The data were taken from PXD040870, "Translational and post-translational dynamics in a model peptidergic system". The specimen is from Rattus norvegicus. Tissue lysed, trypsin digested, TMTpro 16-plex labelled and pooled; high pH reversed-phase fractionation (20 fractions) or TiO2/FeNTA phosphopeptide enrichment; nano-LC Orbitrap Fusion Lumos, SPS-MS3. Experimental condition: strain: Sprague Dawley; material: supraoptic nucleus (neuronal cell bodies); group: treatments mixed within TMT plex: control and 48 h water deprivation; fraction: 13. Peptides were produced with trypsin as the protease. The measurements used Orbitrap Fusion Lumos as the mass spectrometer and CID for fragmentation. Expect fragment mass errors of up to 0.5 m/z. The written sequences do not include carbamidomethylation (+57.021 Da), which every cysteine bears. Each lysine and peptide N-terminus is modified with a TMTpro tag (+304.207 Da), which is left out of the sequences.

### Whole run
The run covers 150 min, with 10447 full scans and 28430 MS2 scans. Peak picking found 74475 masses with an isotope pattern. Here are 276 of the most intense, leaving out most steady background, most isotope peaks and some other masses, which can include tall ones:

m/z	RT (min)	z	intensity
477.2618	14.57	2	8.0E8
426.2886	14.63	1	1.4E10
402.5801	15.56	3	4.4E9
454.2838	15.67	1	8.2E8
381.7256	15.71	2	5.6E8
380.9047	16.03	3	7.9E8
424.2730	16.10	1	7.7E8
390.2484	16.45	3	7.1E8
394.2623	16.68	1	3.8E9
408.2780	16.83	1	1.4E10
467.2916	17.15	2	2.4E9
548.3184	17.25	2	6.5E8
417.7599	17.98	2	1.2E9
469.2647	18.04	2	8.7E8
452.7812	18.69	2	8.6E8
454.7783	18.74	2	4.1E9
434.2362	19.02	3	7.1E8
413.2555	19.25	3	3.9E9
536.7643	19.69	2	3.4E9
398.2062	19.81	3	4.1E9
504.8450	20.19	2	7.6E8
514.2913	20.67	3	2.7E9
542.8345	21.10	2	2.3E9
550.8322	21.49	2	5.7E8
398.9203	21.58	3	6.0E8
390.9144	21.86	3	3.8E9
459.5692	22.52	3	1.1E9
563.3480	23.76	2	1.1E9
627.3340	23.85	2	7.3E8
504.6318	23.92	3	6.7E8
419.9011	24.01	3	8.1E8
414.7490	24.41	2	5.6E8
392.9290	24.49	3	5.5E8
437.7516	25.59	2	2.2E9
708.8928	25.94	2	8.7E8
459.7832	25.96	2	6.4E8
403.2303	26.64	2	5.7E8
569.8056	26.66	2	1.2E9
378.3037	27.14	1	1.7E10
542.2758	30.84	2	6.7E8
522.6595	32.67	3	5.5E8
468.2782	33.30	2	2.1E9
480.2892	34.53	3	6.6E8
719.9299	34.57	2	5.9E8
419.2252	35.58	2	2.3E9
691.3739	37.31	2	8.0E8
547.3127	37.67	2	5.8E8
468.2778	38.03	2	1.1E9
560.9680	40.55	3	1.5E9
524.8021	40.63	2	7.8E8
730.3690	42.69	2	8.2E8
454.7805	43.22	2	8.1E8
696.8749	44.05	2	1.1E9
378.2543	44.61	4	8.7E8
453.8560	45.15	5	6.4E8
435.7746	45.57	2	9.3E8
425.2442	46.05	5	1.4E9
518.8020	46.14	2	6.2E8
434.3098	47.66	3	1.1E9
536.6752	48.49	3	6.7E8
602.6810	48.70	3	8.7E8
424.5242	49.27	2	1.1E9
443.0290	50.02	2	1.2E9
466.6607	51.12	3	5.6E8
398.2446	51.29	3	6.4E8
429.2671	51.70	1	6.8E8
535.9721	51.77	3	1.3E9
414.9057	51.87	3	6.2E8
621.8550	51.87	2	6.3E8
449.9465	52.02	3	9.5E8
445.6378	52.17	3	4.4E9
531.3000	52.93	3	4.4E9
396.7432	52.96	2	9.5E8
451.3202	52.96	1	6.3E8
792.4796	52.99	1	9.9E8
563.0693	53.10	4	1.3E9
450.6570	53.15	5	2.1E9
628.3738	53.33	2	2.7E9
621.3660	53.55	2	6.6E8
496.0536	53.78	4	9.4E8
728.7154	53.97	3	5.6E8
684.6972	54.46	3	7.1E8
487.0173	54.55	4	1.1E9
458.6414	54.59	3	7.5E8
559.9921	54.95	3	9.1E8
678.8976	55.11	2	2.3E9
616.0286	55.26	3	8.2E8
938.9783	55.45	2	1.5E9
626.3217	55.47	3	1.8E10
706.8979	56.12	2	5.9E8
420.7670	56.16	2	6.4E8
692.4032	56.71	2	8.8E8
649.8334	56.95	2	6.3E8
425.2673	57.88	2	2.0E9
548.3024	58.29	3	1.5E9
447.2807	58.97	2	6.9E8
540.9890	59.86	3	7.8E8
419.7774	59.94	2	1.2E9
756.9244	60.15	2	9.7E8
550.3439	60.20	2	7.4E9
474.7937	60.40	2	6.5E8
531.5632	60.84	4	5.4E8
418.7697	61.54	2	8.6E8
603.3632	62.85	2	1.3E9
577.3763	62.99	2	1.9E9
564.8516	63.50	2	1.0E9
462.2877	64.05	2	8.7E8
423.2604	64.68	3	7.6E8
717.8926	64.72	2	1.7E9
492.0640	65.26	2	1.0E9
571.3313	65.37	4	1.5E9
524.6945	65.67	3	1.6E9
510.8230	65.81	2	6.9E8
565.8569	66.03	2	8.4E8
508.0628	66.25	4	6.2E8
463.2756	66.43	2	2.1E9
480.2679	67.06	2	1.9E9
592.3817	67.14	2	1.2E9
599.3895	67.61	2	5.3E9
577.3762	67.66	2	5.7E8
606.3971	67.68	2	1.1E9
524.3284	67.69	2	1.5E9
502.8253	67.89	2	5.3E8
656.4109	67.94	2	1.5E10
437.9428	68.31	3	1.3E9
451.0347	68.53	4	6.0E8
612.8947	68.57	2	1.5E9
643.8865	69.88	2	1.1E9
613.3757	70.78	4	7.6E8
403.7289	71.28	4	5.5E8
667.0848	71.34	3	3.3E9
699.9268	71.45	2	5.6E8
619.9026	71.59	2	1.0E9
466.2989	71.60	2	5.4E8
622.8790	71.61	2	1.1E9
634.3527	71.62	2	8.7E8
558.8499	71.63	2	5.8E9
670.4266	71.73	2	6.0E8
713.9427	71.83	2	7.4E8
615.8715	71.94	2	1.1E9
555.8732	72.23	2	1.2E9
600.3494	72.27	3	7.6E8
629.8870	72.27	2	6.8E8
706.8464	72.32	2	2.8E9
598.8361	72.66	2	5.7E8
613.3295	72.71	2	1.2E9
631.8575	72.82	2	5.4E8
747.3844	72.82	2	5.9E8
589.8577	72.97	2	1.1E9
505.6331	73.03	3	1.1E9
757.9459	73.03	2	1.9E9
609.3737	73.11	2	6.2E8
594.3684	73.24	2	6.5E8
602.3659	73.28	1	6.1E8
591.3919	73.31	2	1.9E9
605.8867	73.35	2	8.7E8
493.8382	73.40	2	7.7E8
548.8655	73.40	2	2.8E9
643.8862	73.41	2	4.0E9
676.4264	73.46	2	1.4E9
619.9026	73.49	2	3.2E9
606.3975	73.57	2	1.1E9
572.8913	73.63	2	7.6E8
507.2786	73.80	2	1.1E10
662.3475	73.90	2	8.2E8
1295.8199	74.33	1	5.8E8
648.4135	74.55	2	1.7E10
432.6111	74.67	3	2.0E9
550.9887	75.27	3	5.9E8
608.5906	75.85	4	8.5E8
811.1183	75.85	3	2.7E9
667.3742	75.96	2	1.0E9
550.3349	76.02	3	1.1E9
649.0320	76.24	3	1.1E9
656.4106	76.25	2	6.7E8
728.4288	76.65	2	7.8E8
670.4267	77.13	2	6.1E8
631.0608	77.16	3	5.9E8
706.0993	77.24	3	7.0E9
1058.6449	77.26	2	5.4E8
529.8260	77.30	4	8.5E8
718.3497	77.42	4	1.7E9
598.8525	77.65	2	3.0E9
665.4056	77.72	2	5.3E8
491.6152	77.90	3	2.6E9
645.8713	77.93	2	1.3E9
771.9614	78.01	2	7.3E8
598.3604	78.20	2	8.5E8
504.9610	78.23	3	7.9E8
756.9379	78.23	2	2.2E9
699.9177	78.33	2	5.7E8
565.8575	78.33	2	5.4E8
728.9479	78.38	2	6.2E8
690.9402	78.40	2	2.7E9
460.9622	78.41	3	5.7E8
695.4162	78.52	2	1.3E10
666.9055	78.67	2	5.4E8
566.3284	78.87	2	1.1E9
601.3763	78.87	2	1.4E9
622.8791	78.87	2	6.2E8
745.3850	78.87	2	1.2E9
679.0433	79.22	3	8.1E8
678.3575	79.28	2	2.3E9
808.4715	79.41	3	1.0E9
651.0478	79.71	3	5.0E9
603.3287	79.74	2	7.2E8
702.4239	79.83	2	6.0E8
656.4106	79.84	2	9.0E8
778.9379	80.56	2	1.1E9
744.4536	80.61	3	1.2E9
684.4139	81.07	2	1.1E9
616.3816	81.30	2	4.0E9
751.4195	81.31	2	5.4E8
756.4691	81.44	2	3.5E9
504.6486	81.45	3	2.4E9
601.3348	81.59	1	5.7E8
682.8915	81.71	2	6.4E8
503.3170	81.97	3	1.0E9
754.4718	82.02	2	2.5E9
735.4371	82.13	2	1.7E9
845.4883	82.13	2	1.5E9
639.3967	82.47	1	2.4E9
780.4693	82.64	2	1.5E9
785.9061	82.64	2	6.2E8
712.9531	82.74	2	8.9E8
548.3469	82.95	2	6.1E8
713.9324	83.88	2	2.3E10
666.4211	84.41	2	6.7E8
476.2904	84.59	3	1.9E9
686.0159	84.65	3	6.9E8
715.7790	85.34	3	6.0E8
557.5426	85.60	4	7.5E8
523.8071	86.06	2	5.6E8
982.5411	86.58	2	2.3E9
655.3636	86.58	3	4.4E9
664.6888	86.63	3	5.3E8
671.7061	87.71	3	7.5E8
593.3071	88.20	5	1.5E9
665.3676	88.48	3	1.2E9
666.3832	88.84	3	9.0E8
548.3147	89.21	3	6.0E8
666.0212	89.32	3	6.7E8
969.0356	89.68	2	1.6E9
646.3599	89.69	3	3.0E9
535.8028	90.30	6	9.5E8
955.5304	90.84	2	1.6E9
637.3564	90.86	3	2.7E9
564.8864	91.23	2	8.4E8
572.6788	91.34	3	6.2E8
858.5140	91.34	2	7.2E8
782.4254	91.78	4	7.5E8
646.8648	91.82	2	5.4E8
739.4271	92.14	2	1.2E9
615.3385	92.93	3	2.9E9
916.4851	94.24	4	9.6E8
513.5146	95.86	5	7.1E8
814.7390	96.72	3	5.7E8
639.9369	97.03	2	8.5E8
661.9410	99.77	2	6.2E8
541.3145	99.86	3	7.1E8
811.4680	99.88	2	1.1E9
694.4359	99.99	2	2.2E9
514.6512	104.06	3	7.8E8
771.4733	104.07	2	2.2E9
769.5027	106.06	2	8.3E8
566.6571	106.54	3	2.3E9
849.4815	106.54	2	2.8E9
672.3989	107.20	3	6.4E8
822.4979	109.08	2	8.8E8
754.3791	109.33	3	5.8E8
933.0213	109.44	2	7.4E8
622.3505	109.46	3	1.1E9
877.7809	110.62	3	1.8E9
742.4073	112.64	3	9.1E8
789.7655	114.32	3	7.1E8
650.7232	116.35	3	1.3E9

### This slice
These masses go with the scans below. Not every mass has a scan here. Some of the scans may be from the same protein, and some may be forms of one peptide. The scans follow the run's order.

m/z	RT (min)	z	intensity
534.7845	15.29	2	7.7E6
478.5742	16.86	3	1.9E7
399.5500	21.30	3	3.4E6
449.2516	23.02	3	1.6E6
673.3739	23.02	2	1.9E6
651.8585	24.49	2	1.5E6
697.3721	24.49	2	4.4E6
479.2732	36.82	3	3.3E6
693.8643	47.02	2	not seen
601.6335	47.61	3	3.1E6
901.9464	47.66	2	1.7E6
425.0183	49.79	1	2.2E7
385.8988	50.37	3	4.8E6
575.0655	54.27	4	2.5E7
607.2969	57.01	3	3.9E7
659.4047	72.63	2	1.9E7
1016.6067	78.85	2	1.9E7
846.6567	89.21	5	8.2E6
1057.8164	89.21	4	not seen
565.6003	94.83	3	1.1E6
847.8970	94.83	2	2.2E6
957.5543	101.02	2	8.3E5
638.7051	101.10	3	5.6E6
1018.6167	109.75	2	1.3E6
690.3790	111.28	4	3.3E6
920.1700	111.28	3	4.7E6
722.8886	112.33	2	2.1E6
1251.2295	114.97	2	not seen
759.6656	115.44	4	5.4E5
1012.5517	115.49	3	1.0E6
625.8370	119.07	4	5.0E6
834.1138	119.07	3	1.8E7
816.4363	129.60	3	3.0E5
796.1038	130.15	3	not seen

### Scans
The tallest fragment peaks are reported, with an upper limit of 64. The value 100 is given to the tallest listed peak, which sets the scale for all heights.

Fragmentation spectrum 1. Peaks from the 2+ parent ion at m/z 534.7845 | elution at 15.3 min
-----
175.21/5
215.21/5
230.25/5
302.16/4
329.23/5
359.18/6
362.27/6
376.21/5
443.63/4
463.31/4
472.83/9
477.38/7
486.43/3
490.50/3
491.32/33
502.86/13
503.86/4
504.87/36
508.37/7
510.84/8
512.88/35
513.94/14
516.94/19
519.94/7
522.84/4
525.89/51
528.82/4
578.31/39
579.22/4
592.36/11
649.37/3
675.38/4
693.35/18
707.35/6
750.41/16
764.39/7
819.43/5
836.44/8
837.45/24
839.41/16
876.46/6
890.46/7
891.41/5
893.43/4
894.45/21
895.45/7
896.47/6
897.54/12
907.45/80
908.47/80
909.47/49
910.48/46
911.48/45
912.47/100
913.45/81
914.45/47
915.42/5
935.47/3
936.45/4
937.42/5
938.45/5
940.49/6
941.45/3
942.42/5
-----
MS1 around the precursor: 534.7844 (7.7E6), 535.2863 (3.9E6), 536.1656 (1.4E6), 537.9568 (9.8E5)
Ranked matches: {"GETTGSGR": "99%"}
From: Arf-GAP with GTPase, ANK repeat and PH domain-containing protein 2 (Agap2, Q8CGU4)
Fragment annotation: 175.21 (y1), 215.21 (y2-17), 302.16 (y3-17), 359.18 (y4-17), 362.27 (b1), 376.21 (y4), 463.31 (a2), 477.38 (y5), 491.32 (b2), 525.89 (precursor-18^2+), 578.31 (y6), 579.22 (y6 M+1), 592.36 (b3), 675.38 (b4-18), 693.35 (b4), 707.35 (y7), 750.41 (b5), 819.43 (b6-18), 837.45 (b6), 876.46 (b7-18), 894.45 (b7), 895.45 (b7 M+1)

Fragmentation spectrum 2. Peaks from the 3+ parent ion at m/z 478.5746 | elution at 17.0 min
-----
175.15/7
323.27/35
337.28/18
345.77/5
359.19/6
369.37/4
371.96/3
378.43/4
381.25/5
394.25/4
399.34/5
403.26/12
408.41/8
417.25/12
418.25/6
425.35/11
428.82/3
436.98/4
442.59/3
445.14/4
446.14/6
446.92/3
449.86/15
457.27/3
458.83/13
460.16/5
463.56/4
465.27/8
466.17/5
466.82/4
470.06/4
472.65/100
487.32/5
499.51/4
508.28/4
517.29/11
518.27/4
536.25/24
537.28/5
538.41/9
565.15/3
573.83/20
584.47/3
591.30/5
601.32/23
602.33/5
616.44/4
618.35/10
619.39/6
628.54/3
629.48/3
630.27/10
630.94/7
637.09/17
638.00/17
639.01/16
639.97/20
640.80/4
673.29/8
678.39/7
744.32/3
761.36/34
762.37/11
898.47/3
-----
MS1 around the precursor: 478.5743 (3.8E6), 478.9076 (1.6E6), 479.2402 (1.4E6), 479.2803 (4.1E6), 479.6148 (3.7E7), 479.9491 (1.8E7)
Ranked matches: {"CAHCNQAIR": "99%"}
From: PDZ and LIM domain protein 5 (Pdlim5, Q62920)
Fragment annotation: 175.15 (y1), 337.28 (b3^2+), 359.19 (y3), 381.25 (y6^2+), 408.41 (b4-18^2+), 417.25 (b4^2+), 449.86 (y7^2+), 465.27 (b1), 472.65 (precursor-18^3+), 487.32 (y4), 508.28 (a2), 536.25 (b2), 537.28 (b2 M+1), 538.41 (b6^2+), 573.83 (b7^2+), 601.32 (y5), 602.33 (y5 M+1), 630.27 (b8^2+), 673.29 (b3), 761.36 (y6), 762.37 (y6 M+1), 898.47 (y7)

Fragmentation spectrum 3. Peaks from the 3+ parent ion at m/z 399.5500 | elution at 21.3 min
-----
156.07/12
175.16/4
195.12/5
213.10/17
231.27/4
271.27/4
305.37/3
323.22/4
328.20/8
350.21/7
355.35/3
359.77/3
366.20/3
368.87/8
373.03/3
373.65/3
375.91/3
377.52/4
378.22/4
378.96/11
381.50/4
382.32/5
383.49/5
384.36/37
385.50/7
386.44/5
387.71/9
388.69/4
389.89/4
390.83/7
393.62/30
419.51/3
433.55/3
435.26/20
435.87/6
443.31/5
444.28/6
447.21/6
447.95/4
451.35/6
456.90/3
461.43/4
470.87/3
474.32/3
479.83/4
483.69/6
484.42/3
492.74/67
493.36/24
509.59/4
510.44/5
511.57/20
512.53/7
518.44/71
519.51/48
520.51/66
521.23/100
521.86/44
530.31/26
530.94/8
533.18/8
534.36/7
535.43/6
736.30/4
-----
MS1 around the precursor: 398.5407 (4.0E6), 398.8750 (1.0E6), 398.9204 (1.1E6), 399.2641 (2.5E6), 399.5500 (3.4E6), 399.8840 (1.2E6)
Ranked matches: {"RPPVDDGH": "98%"}
From: Small integral membrane protein 13 (Smim13, D3ZR35)
Fragment annotation: 156.07 (y1), 213.10 (y2), 393.62 (precursor-18^3+), 435.26 (b5^2+), 461.43 (b1), 492.74 (b6^2+), 521.23 (b7^2+), 530.31 (a2), 736.30 (y7)

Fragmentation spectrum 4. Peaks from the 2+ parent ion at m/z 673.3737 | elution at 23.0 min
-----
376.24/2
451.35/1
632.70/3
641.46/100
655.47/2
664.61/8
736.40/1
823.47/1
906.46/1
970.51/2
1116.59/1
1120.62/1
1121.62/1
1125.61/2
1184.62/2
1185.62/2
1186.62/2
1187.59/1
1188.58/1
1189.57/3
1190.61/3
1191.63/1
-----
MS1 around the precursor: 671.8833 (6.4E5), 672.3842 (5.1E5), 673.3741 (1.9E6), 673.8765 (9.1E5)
Ranked matches: {"AM[Oxidation]SGNNK": "90%"}
From: Heat shock 70 kDa protein 13 (Hspa13, O35162)
Fragment annotation: 376.24 (b1), 451.35 (y1), 664.61 (precursor-18^2+)

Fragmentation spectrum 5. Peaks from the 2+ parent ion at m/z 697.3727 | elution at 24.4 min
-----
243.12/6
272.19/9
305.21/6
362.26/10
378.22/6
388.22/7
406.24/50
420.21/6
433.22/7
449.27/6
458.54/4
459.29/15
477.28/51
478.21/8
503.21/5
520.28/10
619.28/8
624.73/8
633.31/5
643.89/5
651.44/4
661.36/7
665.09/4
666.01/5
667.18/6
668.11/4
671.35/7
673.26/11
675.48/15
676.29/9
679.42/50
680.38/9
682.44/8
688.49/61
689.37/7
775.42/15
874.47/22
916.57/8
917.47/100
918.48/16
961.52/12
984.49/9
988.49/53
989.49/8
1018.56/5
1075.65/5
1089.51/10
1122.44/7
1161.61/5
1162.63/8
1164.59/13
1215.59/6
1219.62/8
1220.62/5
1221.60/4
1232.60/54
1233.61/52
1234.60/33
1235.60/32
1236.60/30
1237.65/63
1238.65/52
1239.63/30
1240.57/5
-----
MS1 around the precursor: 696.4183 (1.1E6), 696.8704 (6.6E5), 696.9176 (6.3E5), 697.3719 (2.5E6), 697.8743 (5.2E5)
Ranked matches: {"TAPSNVSGGSGR": "99%"}
From: Contactin-5 (Cntn5, P97527)
Fragment annotation: 378.22 (a1), 406.24 (b1), 433.22 (y5), 449.27 (a2), 459.29 (b2-18), 477.28 (b2), 478.21 (b2 M+1), 503.21 (y6-17), 520.28 (y6), 619.28 (y7), 633.31 (a4), 661.36 (b4), 688.49 (precursor-18^2+), 775.42 (b5), 874.47 (b6), 917.47 (y10), 918.48 (y10 M+1), 961.52 (b7), 988.49 (y11), 989.49 (y11 M+1), 1018.56 (b8), 1075.65 (b9), 1162.63 (b10), 1219.62 (b11), 1220.62 (b11 M+1)

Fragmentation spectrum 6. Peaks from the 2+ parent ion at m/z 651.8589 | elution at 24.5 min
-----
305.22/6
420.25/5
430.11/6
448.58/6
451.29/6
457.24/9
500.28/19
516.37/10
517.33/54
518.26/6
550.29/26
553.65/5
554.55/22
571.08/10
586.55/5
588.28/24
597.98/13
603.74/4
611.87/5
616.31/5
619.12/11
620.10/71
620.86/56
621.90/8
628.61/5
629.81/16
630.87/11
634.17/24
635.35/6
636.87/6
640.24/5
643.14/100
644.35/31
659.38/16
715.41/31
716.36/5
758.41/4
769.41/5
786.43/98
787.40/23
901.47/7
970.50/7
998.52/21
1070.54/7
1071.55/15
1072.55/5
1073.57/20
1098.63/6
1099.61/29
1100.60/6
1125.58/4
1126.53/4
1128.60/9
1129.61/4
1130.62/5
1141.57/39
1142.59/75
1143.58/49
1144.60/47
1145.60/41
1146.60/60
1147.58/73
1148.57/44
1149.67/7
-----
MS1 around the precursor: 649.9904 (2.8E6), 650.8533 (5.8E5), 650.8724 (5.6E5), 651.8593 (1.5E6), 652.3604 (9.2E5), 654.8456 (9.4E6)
Ranked matches: {"PNQAAPSTGR": "99%"}
From: PDZ and LIM domain protein 5 (Pdlim5, Q62920)
Fragment annotation: 420.25 (y4), 451.29 (y9^2+), 500.28 (y5-17), 516.37 (b2), 517.33 (y5), 518.26 (y5 M+1), 588.28 (y6), 616.31 (a3), 643.14 (precursor-18^2+), 659.38 (y7), 715.41 (b4), 716.36 (b4 M+1), 758.41 (a5), 786.43 (b5), 787.40 (y8), 901.47 (y9), 970.50 (b7), 1071.55 (b8), 1072.55 (b8 M+1), 1128.60 (b9), 1129.61 (b9 M+1)

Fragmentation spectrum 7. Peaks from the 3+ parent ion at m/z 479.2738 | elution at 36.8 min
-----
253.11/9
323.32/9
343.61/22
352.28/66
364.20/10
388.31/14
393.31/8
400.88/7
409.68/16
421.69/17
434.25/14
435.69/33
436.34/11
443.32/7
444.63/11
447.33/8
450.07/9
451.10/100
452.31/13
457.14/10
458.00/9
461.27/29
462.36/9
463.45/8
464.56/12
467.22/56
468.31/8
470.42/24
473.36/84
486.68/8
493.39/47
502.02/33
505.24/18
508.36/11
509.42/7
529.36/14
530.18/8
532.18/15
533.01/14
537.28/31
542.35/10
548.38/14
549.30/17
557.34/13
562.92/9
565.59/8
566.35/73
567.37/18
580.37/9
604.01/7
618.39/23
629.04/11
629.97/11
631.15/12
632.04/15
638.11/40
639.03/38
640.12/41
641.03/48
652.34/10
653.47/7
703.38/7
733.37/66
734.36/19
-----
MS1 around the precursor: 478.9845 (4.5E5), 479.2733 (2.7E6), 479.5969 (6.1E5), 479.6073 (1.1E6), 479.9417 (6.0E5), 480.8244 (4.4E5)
Ranked matches: {"EAIDHDK": "99%"}
From: Ribosomal protein S6 kinase (Rps6ka2, A0A8I6AWJ2)
Fragment annotation: 352.28 (y3^2+), 400.88 (y4-18^2+), 409.68 (y4^2+), 434.25 (b1), 435.69 (b5^2+), 473.36 (precursor-18^3+), 493.39 (b6^2+), 502.02 (y6^2+), 505.24 (b2), 549.30 (y2-17), 566.35 (y2), 567.37 (y2 M+1), 618.39 (b3), 703.38 (y3), 733.37 (b4), 734.36 (b4 M+1)

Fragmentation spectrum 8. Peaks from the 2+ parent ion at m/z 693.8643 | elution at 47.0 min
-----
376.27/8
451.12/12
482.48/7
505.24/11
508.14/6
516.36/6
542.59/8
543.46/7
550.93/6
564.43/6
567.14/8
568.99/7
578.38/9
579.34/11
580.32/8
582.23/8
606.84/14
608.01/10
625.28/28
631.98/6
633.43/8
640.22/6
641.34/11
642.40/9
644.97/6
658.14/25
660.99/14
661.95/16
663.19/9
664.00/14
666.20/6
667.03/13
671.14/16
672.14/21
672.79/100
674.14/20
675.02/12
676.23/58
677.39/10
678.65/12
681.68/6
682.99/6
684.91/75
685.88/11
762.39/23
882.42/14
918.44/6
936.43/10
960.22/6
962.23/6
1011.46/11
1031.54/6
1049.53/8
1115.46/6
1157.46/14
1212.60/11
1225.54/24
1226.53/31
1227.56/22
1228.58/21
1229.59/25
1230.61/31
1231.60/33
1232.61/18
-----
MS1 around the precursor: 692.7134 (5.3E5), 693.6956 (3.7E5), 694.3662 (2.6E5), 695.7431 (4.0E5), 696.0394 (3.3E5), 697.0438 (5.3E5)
Ranked matches: {"AEQESSLYR": "99%"}
From: Midasin (Mdn1, A0A0G2K9L9)
Fragment annotation: 376.27 (b1), 451.12 (y3), 505.24 (b2), 625.28 (y5), 633.43 (b3), 684.91 (precursor-18^2+), 762.39 (b4), 882.42 (y7), 918.44 (b6-18), 936.43 (b6), 1011.46 (y8), 1031.54 (b7-18), 1049.53 (b7), 1212.60 (b8)

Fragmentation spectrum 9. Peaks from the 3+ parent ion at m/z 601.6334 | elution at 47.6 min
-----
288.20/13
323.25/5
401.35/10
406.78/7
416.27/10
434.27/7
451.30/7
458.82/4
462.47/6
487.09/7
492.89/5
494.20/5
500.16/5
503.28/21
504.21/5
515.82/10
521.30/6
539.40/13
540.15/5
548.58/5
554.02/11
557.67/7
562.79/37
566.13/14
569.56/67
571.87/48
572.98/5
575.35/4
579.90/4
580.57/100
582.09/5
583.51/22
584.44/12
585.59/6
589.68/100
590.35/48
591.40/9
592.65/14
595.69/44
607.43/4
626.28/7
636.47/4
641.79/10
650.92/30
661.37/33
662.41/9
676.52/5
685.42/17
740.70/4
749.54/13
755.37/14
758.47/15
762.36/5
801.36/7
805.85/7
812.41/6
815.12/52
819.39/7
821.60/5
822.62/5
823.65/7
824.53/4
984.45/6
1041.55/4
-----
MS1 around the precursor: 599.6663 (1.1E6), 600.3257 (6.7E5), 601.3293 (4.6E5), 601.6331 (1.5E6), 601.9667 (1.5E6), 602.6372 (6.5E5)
Ranked matches: {"AYSEGGDGTASSQIR": "99%"}
From: Contactin-5 (Cntn5, P97527)
Fragment annotation: 288.20 (y2), 401.35 (y8-18^2+), 416.27 (y3), 492.89 (b7^2+), 503.28 (y4), 504.21 (y4 M+1), 515.82 (y11-18^2+), 539.40 (b2), 562.79 (b9-18^2+), 571.87 (b9^2+), 589.68 (y12^2+), 590.35 (y5), 591.40 (y5 M+1), 595.69 (precursor-18^3+), 607.43 (b10^2+), 626.28 (b3), 641.79 (b11-18^2+), 650.92 (b11^2+), 661.37 (y6), 662.41 (y6 M+1), 685.42 (b12-18^2+), 749.54 (b13-18^2+), 755.37 (b4), 758.47 (b13^2+), 762.36 (y7), 812.41 (b5), 815.12 (b14^2+), 819.39 (y8), 984.45 (b7), 1041.55 (b8)

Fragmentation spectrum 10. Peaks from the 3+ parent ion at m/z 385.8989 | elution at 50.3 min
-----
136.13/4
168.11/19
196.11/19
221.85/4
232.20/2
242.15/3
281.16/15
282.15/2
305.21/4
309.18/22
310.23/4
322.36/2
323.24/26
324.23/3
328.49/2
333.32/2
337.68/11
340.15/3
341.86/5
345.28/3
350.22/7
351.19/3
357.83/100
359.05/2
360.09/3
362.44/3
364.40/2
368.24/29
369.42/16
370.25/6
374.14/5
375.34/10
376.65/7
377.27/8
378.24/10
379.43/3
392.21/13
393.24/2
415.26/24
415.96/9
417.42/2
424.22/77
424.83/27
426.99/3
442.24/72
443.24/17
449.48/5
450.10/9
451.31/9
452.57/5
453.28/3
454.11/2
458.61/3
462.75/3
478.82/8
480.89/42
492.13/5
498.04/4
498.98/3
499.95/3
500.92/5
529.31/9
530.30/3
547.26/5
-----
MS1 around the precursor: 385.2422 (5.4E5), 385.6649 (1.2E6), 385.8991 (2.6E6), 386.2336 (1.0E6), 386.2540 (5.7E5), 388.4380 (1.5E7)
Ranked matches: no confident match

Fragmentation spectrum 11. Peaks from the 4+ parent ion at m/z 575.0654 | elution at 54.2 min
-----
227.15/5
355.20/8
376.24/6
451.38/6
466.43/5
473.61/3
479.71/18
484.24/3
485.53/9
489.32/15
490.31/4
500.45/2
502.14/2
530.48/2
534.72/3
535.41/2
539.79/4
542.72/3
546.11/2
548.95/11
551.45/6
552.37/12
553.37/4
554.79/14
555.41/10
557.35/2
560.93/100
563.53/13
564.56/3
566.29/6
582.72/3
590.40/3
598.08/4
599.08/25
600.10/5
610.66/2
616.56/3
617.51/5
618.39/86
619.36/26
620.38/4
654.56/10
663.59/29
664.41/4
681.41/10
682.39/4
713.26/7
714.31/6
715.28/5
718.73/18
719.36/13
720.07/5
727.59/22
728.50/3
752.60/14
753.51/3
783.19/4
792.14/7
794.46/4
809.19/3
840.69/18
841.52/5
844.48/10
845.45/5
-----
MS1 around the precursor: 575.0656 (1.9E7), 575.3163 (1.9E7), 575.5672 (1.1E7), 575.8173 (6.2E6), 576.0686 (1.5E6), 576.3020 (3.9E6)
Ranked matches: {"ALEPEQEAGHHIETK": "99%"}
From: Cell growth regulator with EF hand domain protein 1 (Cgref1, P97586)
Fragment annotation: 376.24 (b1), 451.38 (y1), 485.53 (y10^3+), 489.32 (b2), 490.31 (b2 M+1), 552.37 (y2), 553.37 (y2 M+1), 560.93 (y12^3+), 563.53 (y7^2+), 599.08 (y8^2+), 618.39 (b3), 619.36 (b3 M+1), 654.56 (y9-18^2+), 663.59 (y9^2+), 681.41 (y3), 682.39 (y3 M+1), 727.59 (y10^2+), 752.60 (b11^2+), 794.46 (y4), 840.69 (y12^2+), 844.48 (b5), 845.45 (b5 M+1)

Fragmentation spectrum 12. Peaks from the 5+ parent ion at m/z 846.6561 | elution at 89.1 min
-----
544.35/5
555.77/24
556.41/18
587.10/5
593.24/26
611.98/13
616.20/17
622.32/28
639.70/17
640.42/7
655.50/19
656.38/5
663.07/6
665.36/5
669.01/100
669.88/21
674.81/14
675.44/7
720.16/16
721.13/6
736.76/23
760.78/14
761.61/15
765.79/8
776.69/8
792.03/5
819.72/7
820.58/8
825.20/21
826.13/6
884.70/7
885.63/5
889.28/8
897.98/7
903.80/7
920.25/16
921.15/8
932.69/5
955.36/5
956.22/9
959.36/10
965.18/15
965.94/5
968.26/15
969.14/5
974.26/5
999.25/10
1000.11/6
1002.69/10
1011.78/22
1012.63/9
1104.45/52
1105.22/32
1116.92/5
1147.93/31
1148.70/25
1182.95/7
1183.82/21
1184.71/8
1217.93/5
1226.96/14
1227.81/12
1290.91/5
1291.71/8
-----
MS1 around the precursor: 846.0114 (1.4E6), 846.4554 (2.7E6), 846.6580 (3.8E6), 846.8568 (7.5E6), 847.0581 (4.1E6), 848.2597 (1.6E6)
Ranked matches: {"KANSTPEPSQQSASPLSAAESLESPGSNRPVVAGLR via the M+1 peak": "85%"}
From: PDZ and LIM domain protein 5 (Pdlim5, Q62920)
Fragment annotation: 555.77 (b5^2+), 611.98 (y12^2+), 655.50 (y13^2+), 669.01 (b7^2+), 720.16 (y14^2+), 765.79 (y23^3+), 825.20 (b10^2+), 884.70 (y17^2+), 889.28 (b11^2+), 920.25 (y18^2+), 965.18 (y29^3+), 968.26 (b13^2+), 999.25 (y20^2+), 1011.78 (b14^2+), 1104.45 (y22^2+), 1147.93 (y23^2+), 1226.96 (y25^2+), 1290.91 (y26^2+), 1291.71 (y13-18)

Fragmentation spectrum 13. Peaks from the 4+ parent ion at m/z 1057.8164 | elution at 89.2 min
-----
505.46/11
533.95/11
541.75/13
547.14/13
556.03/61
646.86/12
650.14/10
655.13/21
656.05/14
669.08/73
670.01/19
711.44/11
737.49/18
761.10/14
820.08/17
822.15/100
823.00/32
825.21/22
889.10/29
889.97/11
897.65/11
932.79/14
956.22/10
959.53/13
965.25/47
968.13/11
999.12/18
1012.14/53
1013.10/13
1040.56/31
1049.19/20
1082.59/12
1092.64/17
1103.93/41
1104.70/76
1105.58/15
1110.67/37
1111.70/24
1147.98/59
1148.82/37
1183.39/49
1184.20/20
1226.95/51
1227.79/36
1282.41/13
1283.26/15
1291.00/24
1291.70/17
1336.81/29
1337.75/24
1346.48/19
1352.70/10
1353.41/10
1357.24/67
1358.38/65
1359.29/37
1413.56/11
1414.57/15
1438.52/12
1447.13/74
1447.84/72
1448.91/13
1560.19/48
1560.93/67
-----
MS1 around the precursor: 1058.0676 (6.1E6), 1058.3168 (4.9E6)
Ranked matches: {"KANSTPEPSQQSASPLSAAESLESPGSNRPVVAGLR": "90%"}
From: PDZ and LIM domain protein 5 (Pdlim5, Q62920)
Fragment annotation: 505.46 (b4^2+), 556.03 (b5^2+), 669.08 (b7^2+), 711.44 (y7), 737.49 (b1), 761.10 (b9^2+), 820.08 (y16^2+), 825.21 (b10^2+), 889.10 (b11^2+), 932.79 (b12^2+ or y28^3+), 965.25 (y29^3+), 968.13 (b13^2+), 999.12 (y20^2+), 1040.56 (y31^3+), 1092.64 (b5-18), 1103.93 (y22^2+), 1110.67 (b5), 1111.70 (b5 M+1), 1147.98 (y23^2+), 1183.39 (y24^2+), 1226.95 (y25^2+), 1291.00 (y26^2+), 1291.70 (y13-18), 1336.81 (b7), 1337.75 (b7 M+1), 1447.13 (y29^2+), 1560.19 (y31^2+)

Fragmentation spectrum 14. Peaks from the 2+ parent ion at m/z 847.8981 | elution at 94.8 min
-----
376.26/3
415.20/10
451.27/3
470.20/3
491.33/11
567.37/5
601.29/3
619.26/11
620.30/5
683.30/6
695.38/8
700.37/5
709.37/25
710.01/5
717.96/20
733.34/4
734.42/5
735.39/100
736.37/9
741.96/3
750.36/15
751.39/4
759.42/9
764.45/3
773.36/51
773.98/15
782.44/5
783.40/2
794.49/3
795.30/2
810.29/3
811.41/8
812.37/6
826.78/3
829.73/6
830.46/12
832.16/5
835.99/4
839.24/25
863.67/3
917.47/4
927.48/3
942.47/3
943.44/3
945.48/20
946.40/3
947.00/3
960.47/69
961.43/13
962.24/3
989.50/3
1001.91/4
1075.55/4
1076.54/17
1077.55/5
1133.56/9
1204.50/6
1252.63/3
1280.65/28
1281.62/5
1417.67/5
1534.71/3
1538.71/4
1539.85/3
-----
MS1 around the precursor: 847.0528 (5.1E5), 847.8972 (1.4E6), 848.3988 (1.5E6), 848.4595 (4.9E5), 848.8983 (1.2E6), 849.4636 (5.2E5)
Ranked matches: {"ADEDPIMGFHQM": "99%"}
From: Nuclear transport factor 2 (Nutf2, P61972)
Fragment annotation: 376.26 (b1), 415.20 (y3), 491.33 (b2), 601.29 (y5-18), 619.26 (y5), 620.30 (b3), 709.37 (b10^2+), 733.34 (y6-17), 735.39 (b4), 736.37 (b4 M+1), 750.36 (y6), 751.39 (y6 M+1), 773.36 (b11^2+), 839.24 (precursor-18^2+), 917.47 (a6), 927.48 (b6-18), 942.47 (y8-18), 945.48 (b6), 946.40 (b6 M+1), 960.47 (y8), 961.43 (y8 M+1), 1075.55 (y9), 1076.54 (b7), 1077.55 (b7 M+1), 1133.56 (b8), 1204.50 (y10), 1252.63 (a9), 1280.65 (b9), 1281.62 (b9 M+1), 1417.67 (b10)

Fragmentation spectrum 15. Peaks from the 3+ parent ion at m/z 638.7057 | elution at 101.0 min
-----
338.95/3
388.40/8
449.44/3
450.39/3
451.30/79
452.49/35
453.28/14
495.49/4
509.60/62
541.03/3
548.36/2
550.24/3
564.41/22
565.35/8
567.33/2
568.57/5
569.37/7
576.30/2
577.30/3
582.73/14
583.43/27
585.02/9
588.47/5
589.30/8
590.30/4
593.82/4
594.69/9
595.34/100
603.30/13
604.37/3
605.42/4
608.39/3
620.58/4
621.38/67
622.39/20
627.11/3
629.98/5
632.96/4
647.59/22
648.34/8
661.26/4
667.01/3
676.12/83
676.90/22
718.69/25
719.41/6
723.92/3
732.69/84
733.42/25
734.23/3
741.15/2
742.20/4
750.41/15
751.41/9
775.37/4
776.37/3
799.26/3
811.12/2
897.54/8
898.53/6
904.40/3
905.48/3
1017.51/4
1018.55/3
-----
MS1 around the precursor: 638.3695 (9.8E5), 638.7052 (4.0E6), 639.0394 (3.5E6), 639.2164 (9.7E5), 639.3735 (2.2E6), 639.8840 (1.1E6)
Ranked matches: {"HYAVELFEGLK": "99%"}
From: Branched-chain-amino-acid aminotransferase, cytosolic (Bcat1, P54690)
Fragment annotation: 388.40 (b4^2+), 449.44 (y5^2+), 451.30 (y1), 509.60 (b6^2+), 564.41 (y2), 565.35 (y2 M+1), 577.30 (a2), 582.73 (b7^2+), 603.30 (y3-18), 605.42 (b2), 621.38 (y3), 622.39 (y3 M+1), 647.59 (b8^2+), 676.12 (b9^2+), 732.69 (b10^2+), 733.42 (y4-17), 734.23 (y4-17 M+1), 750.41 (y4), 751.41 (y4 M+1), 775.37 (b4), 897.54 (y5), 904.40 (b5), 1017.51 (b6)

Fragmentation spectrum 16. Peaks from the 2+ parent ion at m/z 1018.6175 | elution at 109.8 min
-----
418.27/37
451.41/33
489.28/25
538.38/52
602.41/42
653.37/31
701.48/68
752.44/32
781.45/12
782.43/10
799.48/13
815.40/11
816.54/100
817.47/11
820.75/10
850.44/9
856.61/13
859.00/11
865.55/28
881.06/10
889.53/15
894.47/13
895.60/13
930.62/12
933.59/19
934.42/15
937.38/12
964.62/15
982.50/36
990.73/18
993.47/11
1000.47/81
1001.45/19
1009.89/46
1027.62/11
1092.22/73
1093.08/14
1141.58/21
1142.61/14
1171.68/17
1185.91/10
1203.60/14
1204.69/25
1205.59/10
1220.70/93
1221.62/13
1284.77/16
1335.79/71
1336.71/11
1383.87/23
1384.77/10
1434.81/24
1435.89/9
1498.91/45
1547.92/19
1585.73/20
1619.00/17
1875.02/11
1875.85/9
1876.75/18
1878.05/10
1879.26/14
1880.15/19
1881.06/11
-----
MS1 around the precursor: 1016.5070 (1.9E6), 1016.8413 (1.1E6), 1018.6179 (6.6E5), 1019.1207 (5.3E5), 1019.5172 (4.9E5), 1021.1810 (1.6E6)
Ranked matches: {"LALVN[Deamidated]NLQIVDSK": "95%", "LALVNN[Deamidated]LQIVDSK": "5%"}
From: RAB11 binding and LisH domain, coiled-coil and HEAT repeat containing (Relch, A0A8I6GIS7)
Fragment annotation (first sequence): 418.27 (b1), 451.41 (y1), 489.28 (b2), 538.38 (y2), 602.41 (b3), 653.37 (y3), 701.48 (b4), 752.44 (y4), 799.48 (b5-17), 816.54 (b5), 817.47 (b5 M+1), 865.55 (y5), 930.62 (b6), 993.47 (y6), 1009.89 (precursor-18^2+), 1171.68 (b8), 1220.70 (y8), 1221.62 (y8 M+1), 1284.77 (b9), 1335.79 (y9), 1336.71 (y9 M+1), 1383.87 (b10), 1384.77 (b10 M+1), 1434.81 (y10), 1435.89 (y10 M+1), 1498.91 (b11), 1547.92 (y11), 1619.00 (y12)

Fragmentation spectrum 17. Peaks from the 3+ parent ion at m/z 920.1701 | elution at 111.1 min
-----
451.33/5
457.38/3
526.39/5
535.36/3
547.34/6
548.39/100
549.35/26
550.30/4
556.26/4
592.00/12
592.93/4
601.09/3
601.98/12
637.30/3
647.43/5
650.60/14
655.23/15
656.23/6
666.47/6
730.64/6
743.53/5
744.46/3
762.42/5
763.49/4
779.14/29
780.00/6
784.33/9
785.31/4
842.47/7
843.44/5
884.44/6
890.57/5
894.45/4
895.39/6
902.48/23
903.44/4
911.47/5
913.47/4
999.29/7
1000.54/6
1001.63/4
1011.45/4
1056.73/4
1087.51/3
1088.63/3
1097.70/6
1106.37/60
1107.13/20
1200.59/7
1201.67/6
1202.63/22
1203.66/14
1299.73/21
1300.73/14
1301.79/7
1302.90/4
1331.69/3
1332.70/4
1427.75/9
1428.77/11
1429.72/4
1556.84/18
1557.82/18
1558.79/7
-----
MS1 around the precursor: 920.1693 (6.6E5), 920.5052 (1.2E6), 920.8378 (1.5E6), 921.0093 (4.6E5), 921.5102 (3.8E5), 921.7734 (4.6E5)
Ranked matches: {"GFSFVASSLVQEPSQQDVPK": "99%"}
From: Ribosomal protein S6 kinase (Rps6ka2, A0A8I6AWJ2)
Fragment annotation: 451.33 (y1), 548.39 (y2), 549.35 (y2 M+1), 601.98 (y8^2+), 647.43 (y3), 650.60 (b10^2+), 666.47 (y9^2+), 743.53 (b4), 762.42 (y4), 779.14 (b12^2+), 842.47 (b5), 843.44 (b5 M+1), 890.57 (y5), 895.39 (b6-18), 913.47 (b6), 1106.37 (b18^2+), 1200.59 (b9), 1201.67 (b9 M+1), 1202.63 (y8), 1203.66 (y8 M+1), 1299.73 (b10), 1300.73 (b10 M+1), 1331.69 (y9), 1427.75 (b11), 1556.84 (b12), 1557.82 (b12 M+1)

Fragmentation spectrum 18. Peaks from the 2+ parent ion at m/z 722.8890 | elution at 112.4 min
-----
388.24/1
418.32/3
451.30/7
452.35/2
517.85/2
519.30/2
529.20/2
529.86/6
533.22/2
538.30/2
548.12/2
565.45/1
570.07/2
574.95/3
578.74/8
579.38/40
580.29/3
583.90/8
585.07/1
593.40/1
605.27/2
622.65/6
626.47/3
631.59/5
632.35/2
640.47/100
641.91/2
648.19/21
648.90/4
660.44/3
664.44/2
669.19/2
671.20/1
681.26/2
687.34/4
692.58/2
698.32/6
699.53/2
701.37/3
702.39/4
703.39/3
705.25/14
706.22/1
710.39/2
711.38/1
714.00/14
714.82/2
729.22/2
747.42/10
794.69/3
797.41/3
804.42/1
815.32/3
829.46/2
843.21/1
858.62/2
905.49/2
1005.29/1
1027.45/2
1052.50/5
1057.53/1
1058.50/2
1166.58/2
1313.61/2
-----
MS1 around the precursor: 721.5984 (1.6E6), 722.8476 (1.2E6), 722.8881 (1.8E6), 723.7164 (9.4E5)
Ranked matches: {"ITEVGTM[Oxidation]NLF": "95%"}
From: Branched-chain-amino-acid aminotransferase, cytosolic (Bcat1, P54690) (or a close relative)
Fragment annotation: 418.32 (b1), 519.30 (b2), 648.19 (b3), 698.32 (y6), 714.00 (precursor-18^2+), 747.42 (b4), 797.41 (y7), 804.42 (b5), 905.49 (b6), 1027.45 (y9), 1052.50 (b7), 1166.58 (b8)

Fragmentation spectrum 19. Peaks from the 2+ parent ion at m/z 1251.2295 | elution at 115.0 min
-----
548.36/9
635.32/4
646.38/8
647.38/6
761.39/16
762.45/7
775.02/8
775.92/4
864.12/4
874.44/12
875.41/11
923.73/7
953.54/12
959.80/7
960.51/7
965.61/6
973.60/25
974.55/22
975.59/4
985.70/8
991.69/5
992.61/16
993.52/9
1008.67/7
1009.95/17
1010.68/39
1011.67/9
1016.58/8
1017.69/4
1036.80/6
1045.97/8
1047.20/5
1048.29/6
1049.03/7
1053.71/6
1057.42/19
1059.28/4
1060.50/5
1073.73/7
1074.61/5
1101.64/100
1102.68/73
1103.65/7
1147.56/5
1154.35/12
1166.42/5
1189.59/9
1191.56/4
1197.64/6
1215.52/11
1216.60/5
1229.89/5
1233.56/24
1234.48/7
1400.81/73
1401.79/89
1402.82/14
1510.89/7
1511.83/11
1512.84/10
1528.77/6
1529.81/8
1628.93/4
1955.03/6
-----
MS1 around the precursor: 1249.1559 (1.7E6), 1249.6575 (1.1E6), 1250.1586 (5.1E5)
Ranked matches: {"LLDDLVQPPTITQQSPK": "99%"}
From: Neuronal cell adhesion molecule (Nrcam, P97686)
Fragment annotation: 548.36 (y2), 635.32 (y3), 646.38 (b3), 761.39 (b4), 762.45 (b4 M+1), 874.44 (b5), 973.60 (b6), 992.61 (y6), 993.52 (y6 M+1), 1073.73 (a7), 1101.64 (b7), 1102.68 (b7 M+1), 1189.59 (y8-17), 1400.81 (y10), 1510.89 (y11-18), 1511.83 (y11-17), 1512.84 (y11-17 M+1), 1528.77 (y11)

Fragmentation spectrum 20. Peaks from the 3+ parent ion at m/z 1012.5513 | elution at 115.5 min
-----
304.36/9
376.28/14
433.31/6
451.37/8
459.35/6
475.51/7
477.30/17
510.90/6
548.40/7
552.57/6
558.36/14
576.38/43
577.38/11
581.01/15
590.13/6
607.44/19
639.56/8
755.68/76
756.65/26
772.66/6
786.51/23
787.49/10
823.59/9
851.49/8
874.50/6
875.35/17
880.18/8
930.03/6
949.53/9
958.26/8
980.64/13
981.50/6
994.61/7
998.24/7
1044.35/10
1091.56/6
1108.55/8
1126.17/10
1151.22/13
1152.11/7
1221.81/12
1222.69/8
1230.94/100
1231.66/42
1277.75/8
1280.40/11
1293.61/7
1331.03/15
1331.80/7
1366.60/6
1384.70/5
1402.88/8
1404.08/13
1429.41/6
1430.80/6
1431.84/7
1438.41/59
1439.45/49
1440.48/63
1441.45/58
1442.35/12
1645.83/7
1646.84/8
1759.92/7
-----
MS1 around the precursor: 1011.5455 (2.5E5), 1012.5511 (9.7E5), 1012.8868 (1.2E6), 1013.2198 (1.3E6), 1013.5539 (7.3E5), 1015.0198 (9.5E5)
Ranked matches: {"ATVPIYATGVLTCYIQEEDRK": "99%"}
From: RAB11 binding and LisH domain, coiled-coil and HEAT repeat containing (Relch, A0A8I6GIS7)
Fragment annotation: 304.36 (y2^2+), 376.28 (b1), 433.31 (y1-18), 451.37 (y1), 459.35 (b2-18), 477.30 (b2), 510.90 (b7^2+), 548.40 (a3), 558.36 (b3-18), 576.38 (b3), 577.38 (b3 M+1), 607.44 (y2), 639.56 (b10^2+), 786.51 (b5), 787.49 (b5 M+1), 823.59 (y10^2+), 851.49 (y4), 880.18 (y11^2+), 949.53 (b6), 958.26 (y13^2+), 980.64 (y5), 981.50 (y5 M+1), 1044.35 (y15^2+), 1091.56 (y6-17), 1108.55 (y6), 1221.81 (y7 or y18-18^2+), 1230.94 (y18^2+), 1277.75 (b10), 1280.40 (y19^2+), 1331.03 (y20^2+), 1384.70 (y8), 1645.83 (y10), 1646.84 (y10 M+1)

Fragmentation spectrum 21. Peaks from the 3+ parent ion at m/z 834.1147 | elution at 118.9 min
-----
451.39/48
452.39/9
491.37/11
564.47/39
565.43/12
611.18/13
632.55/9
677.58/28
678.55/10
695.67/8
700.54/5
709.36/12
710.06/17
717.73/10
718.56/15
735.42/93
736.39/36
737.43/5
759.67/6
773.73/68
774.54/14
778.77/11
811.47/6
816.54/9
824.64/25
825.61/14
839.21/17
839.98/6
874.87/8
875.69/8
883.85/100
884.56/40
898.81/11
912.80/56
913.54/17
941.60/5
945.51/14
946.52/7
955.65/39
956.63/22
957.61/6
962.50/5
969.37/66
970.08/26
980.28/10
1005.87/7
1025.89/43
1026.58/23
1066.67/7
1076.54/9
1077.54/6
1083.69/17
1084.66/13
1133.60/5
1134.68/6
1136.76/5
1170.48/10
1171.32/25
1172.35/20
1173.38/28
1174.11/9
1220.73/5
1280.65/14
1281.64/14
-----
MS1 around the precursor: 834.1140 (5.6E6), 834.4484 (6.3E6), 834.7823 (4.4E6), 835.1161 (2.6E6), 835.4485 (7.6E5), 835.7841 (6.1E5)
Against scan 14, the neutral mass is about 805.54 Da heavier. Shared peaks include that scan's b2, b4, b6, b7, b8, b9 and b11^2+. Moved by the same mass: scan 14's y3 to 1220.73 (y7 here).
Ranked matches: {"ADEDPIMGFHQMFLLK": "99%"}
From: Nuclear transport factor 2 (Nutf2, P61972)
Fragment annotation: 451.39 (y1), 452.39 (y1 M+1), 491.37 (b2), 564.47 (y2), 565.43 (y2 M+1), 611.18 (y7^2+), 677.58 (y3), 678.55 (y3 M+1), 700.54 (b10-18^2+), 709.36 (b10^2+ or y15^3+), 735.42 (b4), 736.39 (b4 M+1), 773.73 (b11^2+), 778.77 (y10^2+), 824.64 (y4), 825.61 (y4 M+1), 839.21 (b12^2+), 883.85 (y12^2+), 912.80 (b13^2+), 945.51 (b6), 946.52 (b6 M+1), 955.65 (y5), 956.63 (y5 M+1), 969.37 (b14^2+), 1005.87 (y14^2+), 1025.89 (b15^2+), 1066.67 (y6-17), 1076.54 (b7), 1077.54 (b7 M+1), 1083.69 (y6), 1084.66 (y6 M+1), 1133.60 (b8), 1220.73 (y7), 1280.65 (b9), 1281.64 (b9 M+1)

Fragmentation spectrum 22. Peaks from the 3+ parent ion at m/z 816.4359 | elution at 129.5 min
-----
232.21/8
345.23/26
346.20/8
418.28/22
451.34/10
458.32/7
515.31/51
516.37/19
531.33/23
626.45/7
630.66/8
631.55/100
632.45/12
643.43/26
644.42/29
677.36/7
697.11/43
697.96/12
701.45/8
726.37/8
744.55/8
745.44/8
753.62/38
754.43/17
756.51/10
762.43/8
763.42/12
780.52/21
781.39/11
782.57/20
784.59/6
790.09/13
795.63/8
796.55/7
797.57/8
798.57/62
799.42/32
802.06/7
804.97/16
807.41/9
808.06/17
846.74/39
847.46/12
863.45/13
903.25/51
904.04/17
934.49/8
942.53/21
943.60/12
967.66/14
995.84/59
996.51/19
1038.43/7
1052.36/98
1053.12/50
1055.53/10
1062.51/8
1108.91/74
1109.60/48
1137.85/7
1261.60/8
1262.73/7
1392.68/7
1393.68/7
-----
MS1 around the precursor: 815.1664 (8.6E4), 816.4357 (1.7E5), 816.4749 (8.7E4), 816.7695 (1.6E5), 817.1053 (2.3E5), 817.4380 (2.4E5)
Ranked matches: {"AETAGEAQQAMLEGLQGILGR": "90%"}
From: Elastin microfibril interfacer 1 (Emilin1, A0A8I6AGS7)
Fragment annotation: 232.21 (y2), 345.23 (y3), 458.32 (y4), 515.31 (y5), 516.37 (y5 M+1), 626.45 (y6-17), 631.55 (b10^2+), 643.43 (y6), 677.36 (b4), 697.11 (b11^2+), 744.55 (b12-18^2+), 753.62 (b12^2+), 756.51 (y7), 795.63 (y8-18), 846.74 (b14^2+), 863.45 (b6), 903.25 (b15^2+), 934.49 (b7), 942.53 (y9), 943.60 (y9 M+1), 995.84 (b17^2+), 1052.36 (b18^2+), 1055.53 (y10), 1062.51 (b8), 1108.91 (b19^2+), 1261.60 (b10), 1262.73 (b10 M+1), 1392.68 (b11), 1393.68 (b11 M+1)

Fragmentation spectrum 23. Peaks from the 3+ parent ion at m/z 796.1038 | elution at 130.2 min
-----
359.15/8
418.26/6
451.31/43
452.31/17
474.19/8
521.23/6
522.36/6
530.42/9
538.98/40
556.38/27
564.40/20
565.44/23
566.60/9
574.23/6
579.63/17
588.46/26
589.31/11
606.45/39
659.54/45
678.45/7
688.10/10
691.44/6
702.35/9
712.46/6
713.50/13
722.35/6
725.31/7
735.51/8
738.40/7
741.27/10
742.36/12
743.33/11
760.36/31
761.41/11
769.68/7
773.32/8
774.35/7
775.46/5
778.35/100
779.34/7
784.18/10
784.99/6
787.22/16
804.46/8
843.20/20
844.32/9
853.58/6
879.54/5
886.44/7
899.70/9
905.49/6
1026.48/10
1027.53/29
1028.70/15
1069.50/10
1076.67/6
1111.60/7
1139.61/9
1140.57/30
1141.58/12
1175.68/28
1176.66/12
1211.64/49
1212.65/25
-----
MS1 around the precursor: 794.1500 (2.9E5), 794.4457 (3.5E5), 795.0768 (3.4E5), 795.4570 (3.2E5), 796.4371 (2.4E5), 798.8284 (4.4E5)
Ranked matches: {"ISWLTNGVPVEIALDDPSR": "99%"}
From: Neuronal cell adhesion molecule (Nrcam, P97686)
Fragment annotation: 359.15 (y3), 418.26 (b1), 474.19 (y4), 538.98 (b7^2+), 606.45 (y11^2+), 691.44 (b3), 702.35 (y6), 741.27 (y14^2+), 773.32 (y7), 804.46 (b4), 843.20 (b13^2+), 886.44 (y8), 899.70 (b14^2+), 905.49 (b5), 1076.67 (b7), 1175.68 (b8), 1176.66 (b8 M+1), 1211.64 (y11), 1212.65 (y11 M+1)

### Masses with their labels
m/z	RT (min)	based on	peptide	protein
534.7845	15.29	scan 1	GETTGSGR	Agap2
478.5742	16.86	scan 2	CAHCNQAIR	Pdlim5
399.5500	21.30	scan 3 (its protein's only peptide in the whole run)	RPPVDDGH	Smim13 (rests on one peptide)
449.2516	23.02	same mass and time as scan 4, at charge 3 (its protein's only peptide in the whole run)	AM[Oxidation]SGNNK	Hspa13 (rests on one peptide)
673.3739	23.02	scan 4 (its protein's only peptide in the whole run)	AM[Oxidation]SGNNK	Hspa13 (rests on one peptide)
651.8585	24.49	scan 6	PNQAAPSTGR	Pdlim5
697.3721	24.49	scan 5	TAPSNVSGGSGR	Cntn5
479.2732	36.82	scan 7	EAIDHDK	Rps6ka2
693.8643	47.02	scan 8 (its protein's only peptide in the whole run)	AEQESSLYR	Mdn1 (rests on one peptide)
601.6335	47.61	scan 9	AYSEGGDGTASSQIR	Cntn5
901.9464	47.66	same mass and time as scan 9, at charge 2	AYSEGGDGTASSQIR	Cntn5
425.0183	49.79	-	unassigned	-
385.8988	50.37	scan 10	unassigned	-
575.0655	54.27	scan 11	ALEPEQEAGHHIETK	Cgref1
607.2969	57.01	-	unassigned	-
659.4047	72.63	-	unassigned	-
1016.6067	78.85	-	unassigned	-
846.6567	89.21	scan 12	KANSTPEPSQQSASPLSAAESLESPGSNRPVVAGLR via the M+1 peak	Pdlim5
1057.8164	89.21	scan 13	KANSTPEPSQQSASPLSAAESLESPGSNRPVVAGLR	Pdlim5
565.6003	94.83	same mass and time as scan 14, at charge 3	ADEDPIMGFHQM	Nutf2
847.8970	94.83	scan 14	ADEDPIMGFHQM	Nutf2
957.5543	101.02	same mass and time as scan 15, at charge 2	HYAVELFEGLK	Bcat1
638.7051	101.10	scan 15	HYAVELFEGLK	Bcat1
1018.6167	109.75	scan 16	LALVN[Deamidated]NLQIVDSK (site uncertain)	Relch
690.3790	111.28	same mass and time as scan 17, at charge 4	GFSFVASSLVQEPSQQDVPK	Rps6ka2
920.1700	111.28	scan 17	GFSFVASSLVQEPSQQDVPK	Rps6ka2
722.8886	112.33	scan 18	ITEVGTM[Oxidation]NLF	Bcat1 (or a close relative)
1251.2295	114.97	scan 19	LLDDLVQPPTITQQSPK	Nrcam
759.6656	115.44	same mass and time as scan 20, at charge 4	ATVPIYATGVLTCYIQEEDRK	Relch
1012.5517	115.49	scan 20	ATVPIYATGVLTCYIQEEDRK	Relch
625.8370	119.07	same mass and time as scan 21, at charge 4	ADEDPIMGFHQMFLLK	Nutf2
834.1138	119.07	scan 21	ADEDPIMGFHQMFLLK	Nutf2
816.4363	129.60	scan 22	AETAGEAQQAMLEGLQGILGR	Emilin1
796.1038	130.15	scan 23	ISWLTNGVPVEIALDDPSR	Nrcam

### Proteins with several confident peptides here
- Scans 2, 6, 12 and 13: 3 peptides of PDZ and LIM domain protein 5 (Pdlim5, Q62920). These scans cover residues 305-340, 361-370 and 415-423 of its 591 residues.
- Scans 5 and 9: 2 peptides of Contactin-5 (Cntn5, P97527). These scans cover residues 775-786 and 1047-1061 of its 1099 residues.
- Scans 7 and 17: 2 peptides of Ribosomal protein S6 kinase (Rps6ka2, A0A8I6AWJ2). These scans cover residues 237-243 and 404-423 of its 762 residues.
- Scans 14 and 21: 2 peptides of Nuclear transport factor 2 (Nutf2, P61972). These scans cover residues 91-106 of its 127 residues.
- Scans 15 and 18: 2 peptides of Branched-chain-amino-acid aminotransferase, cytosolic (Bcat1, P54690). These scans cover residues 114-124 and 280-289 of its 411 residues. 1 of the peptides could also come from a close relative.
- Scans 16 and 20: 2 peptides of RAB11 binding and LisH domain, coiled-coil and HEAT repeat containing (Relch, A0A8I6GIS7). These scans cover residues 891-911 and 1079-1091 of its 1202 residues.
- Scans 19 and 23: 2 peptides of Neuronal cell adhesion molecule (Nrcam, P97686). These scans cover residues 38-54 and 392-410 of its 1214 residues.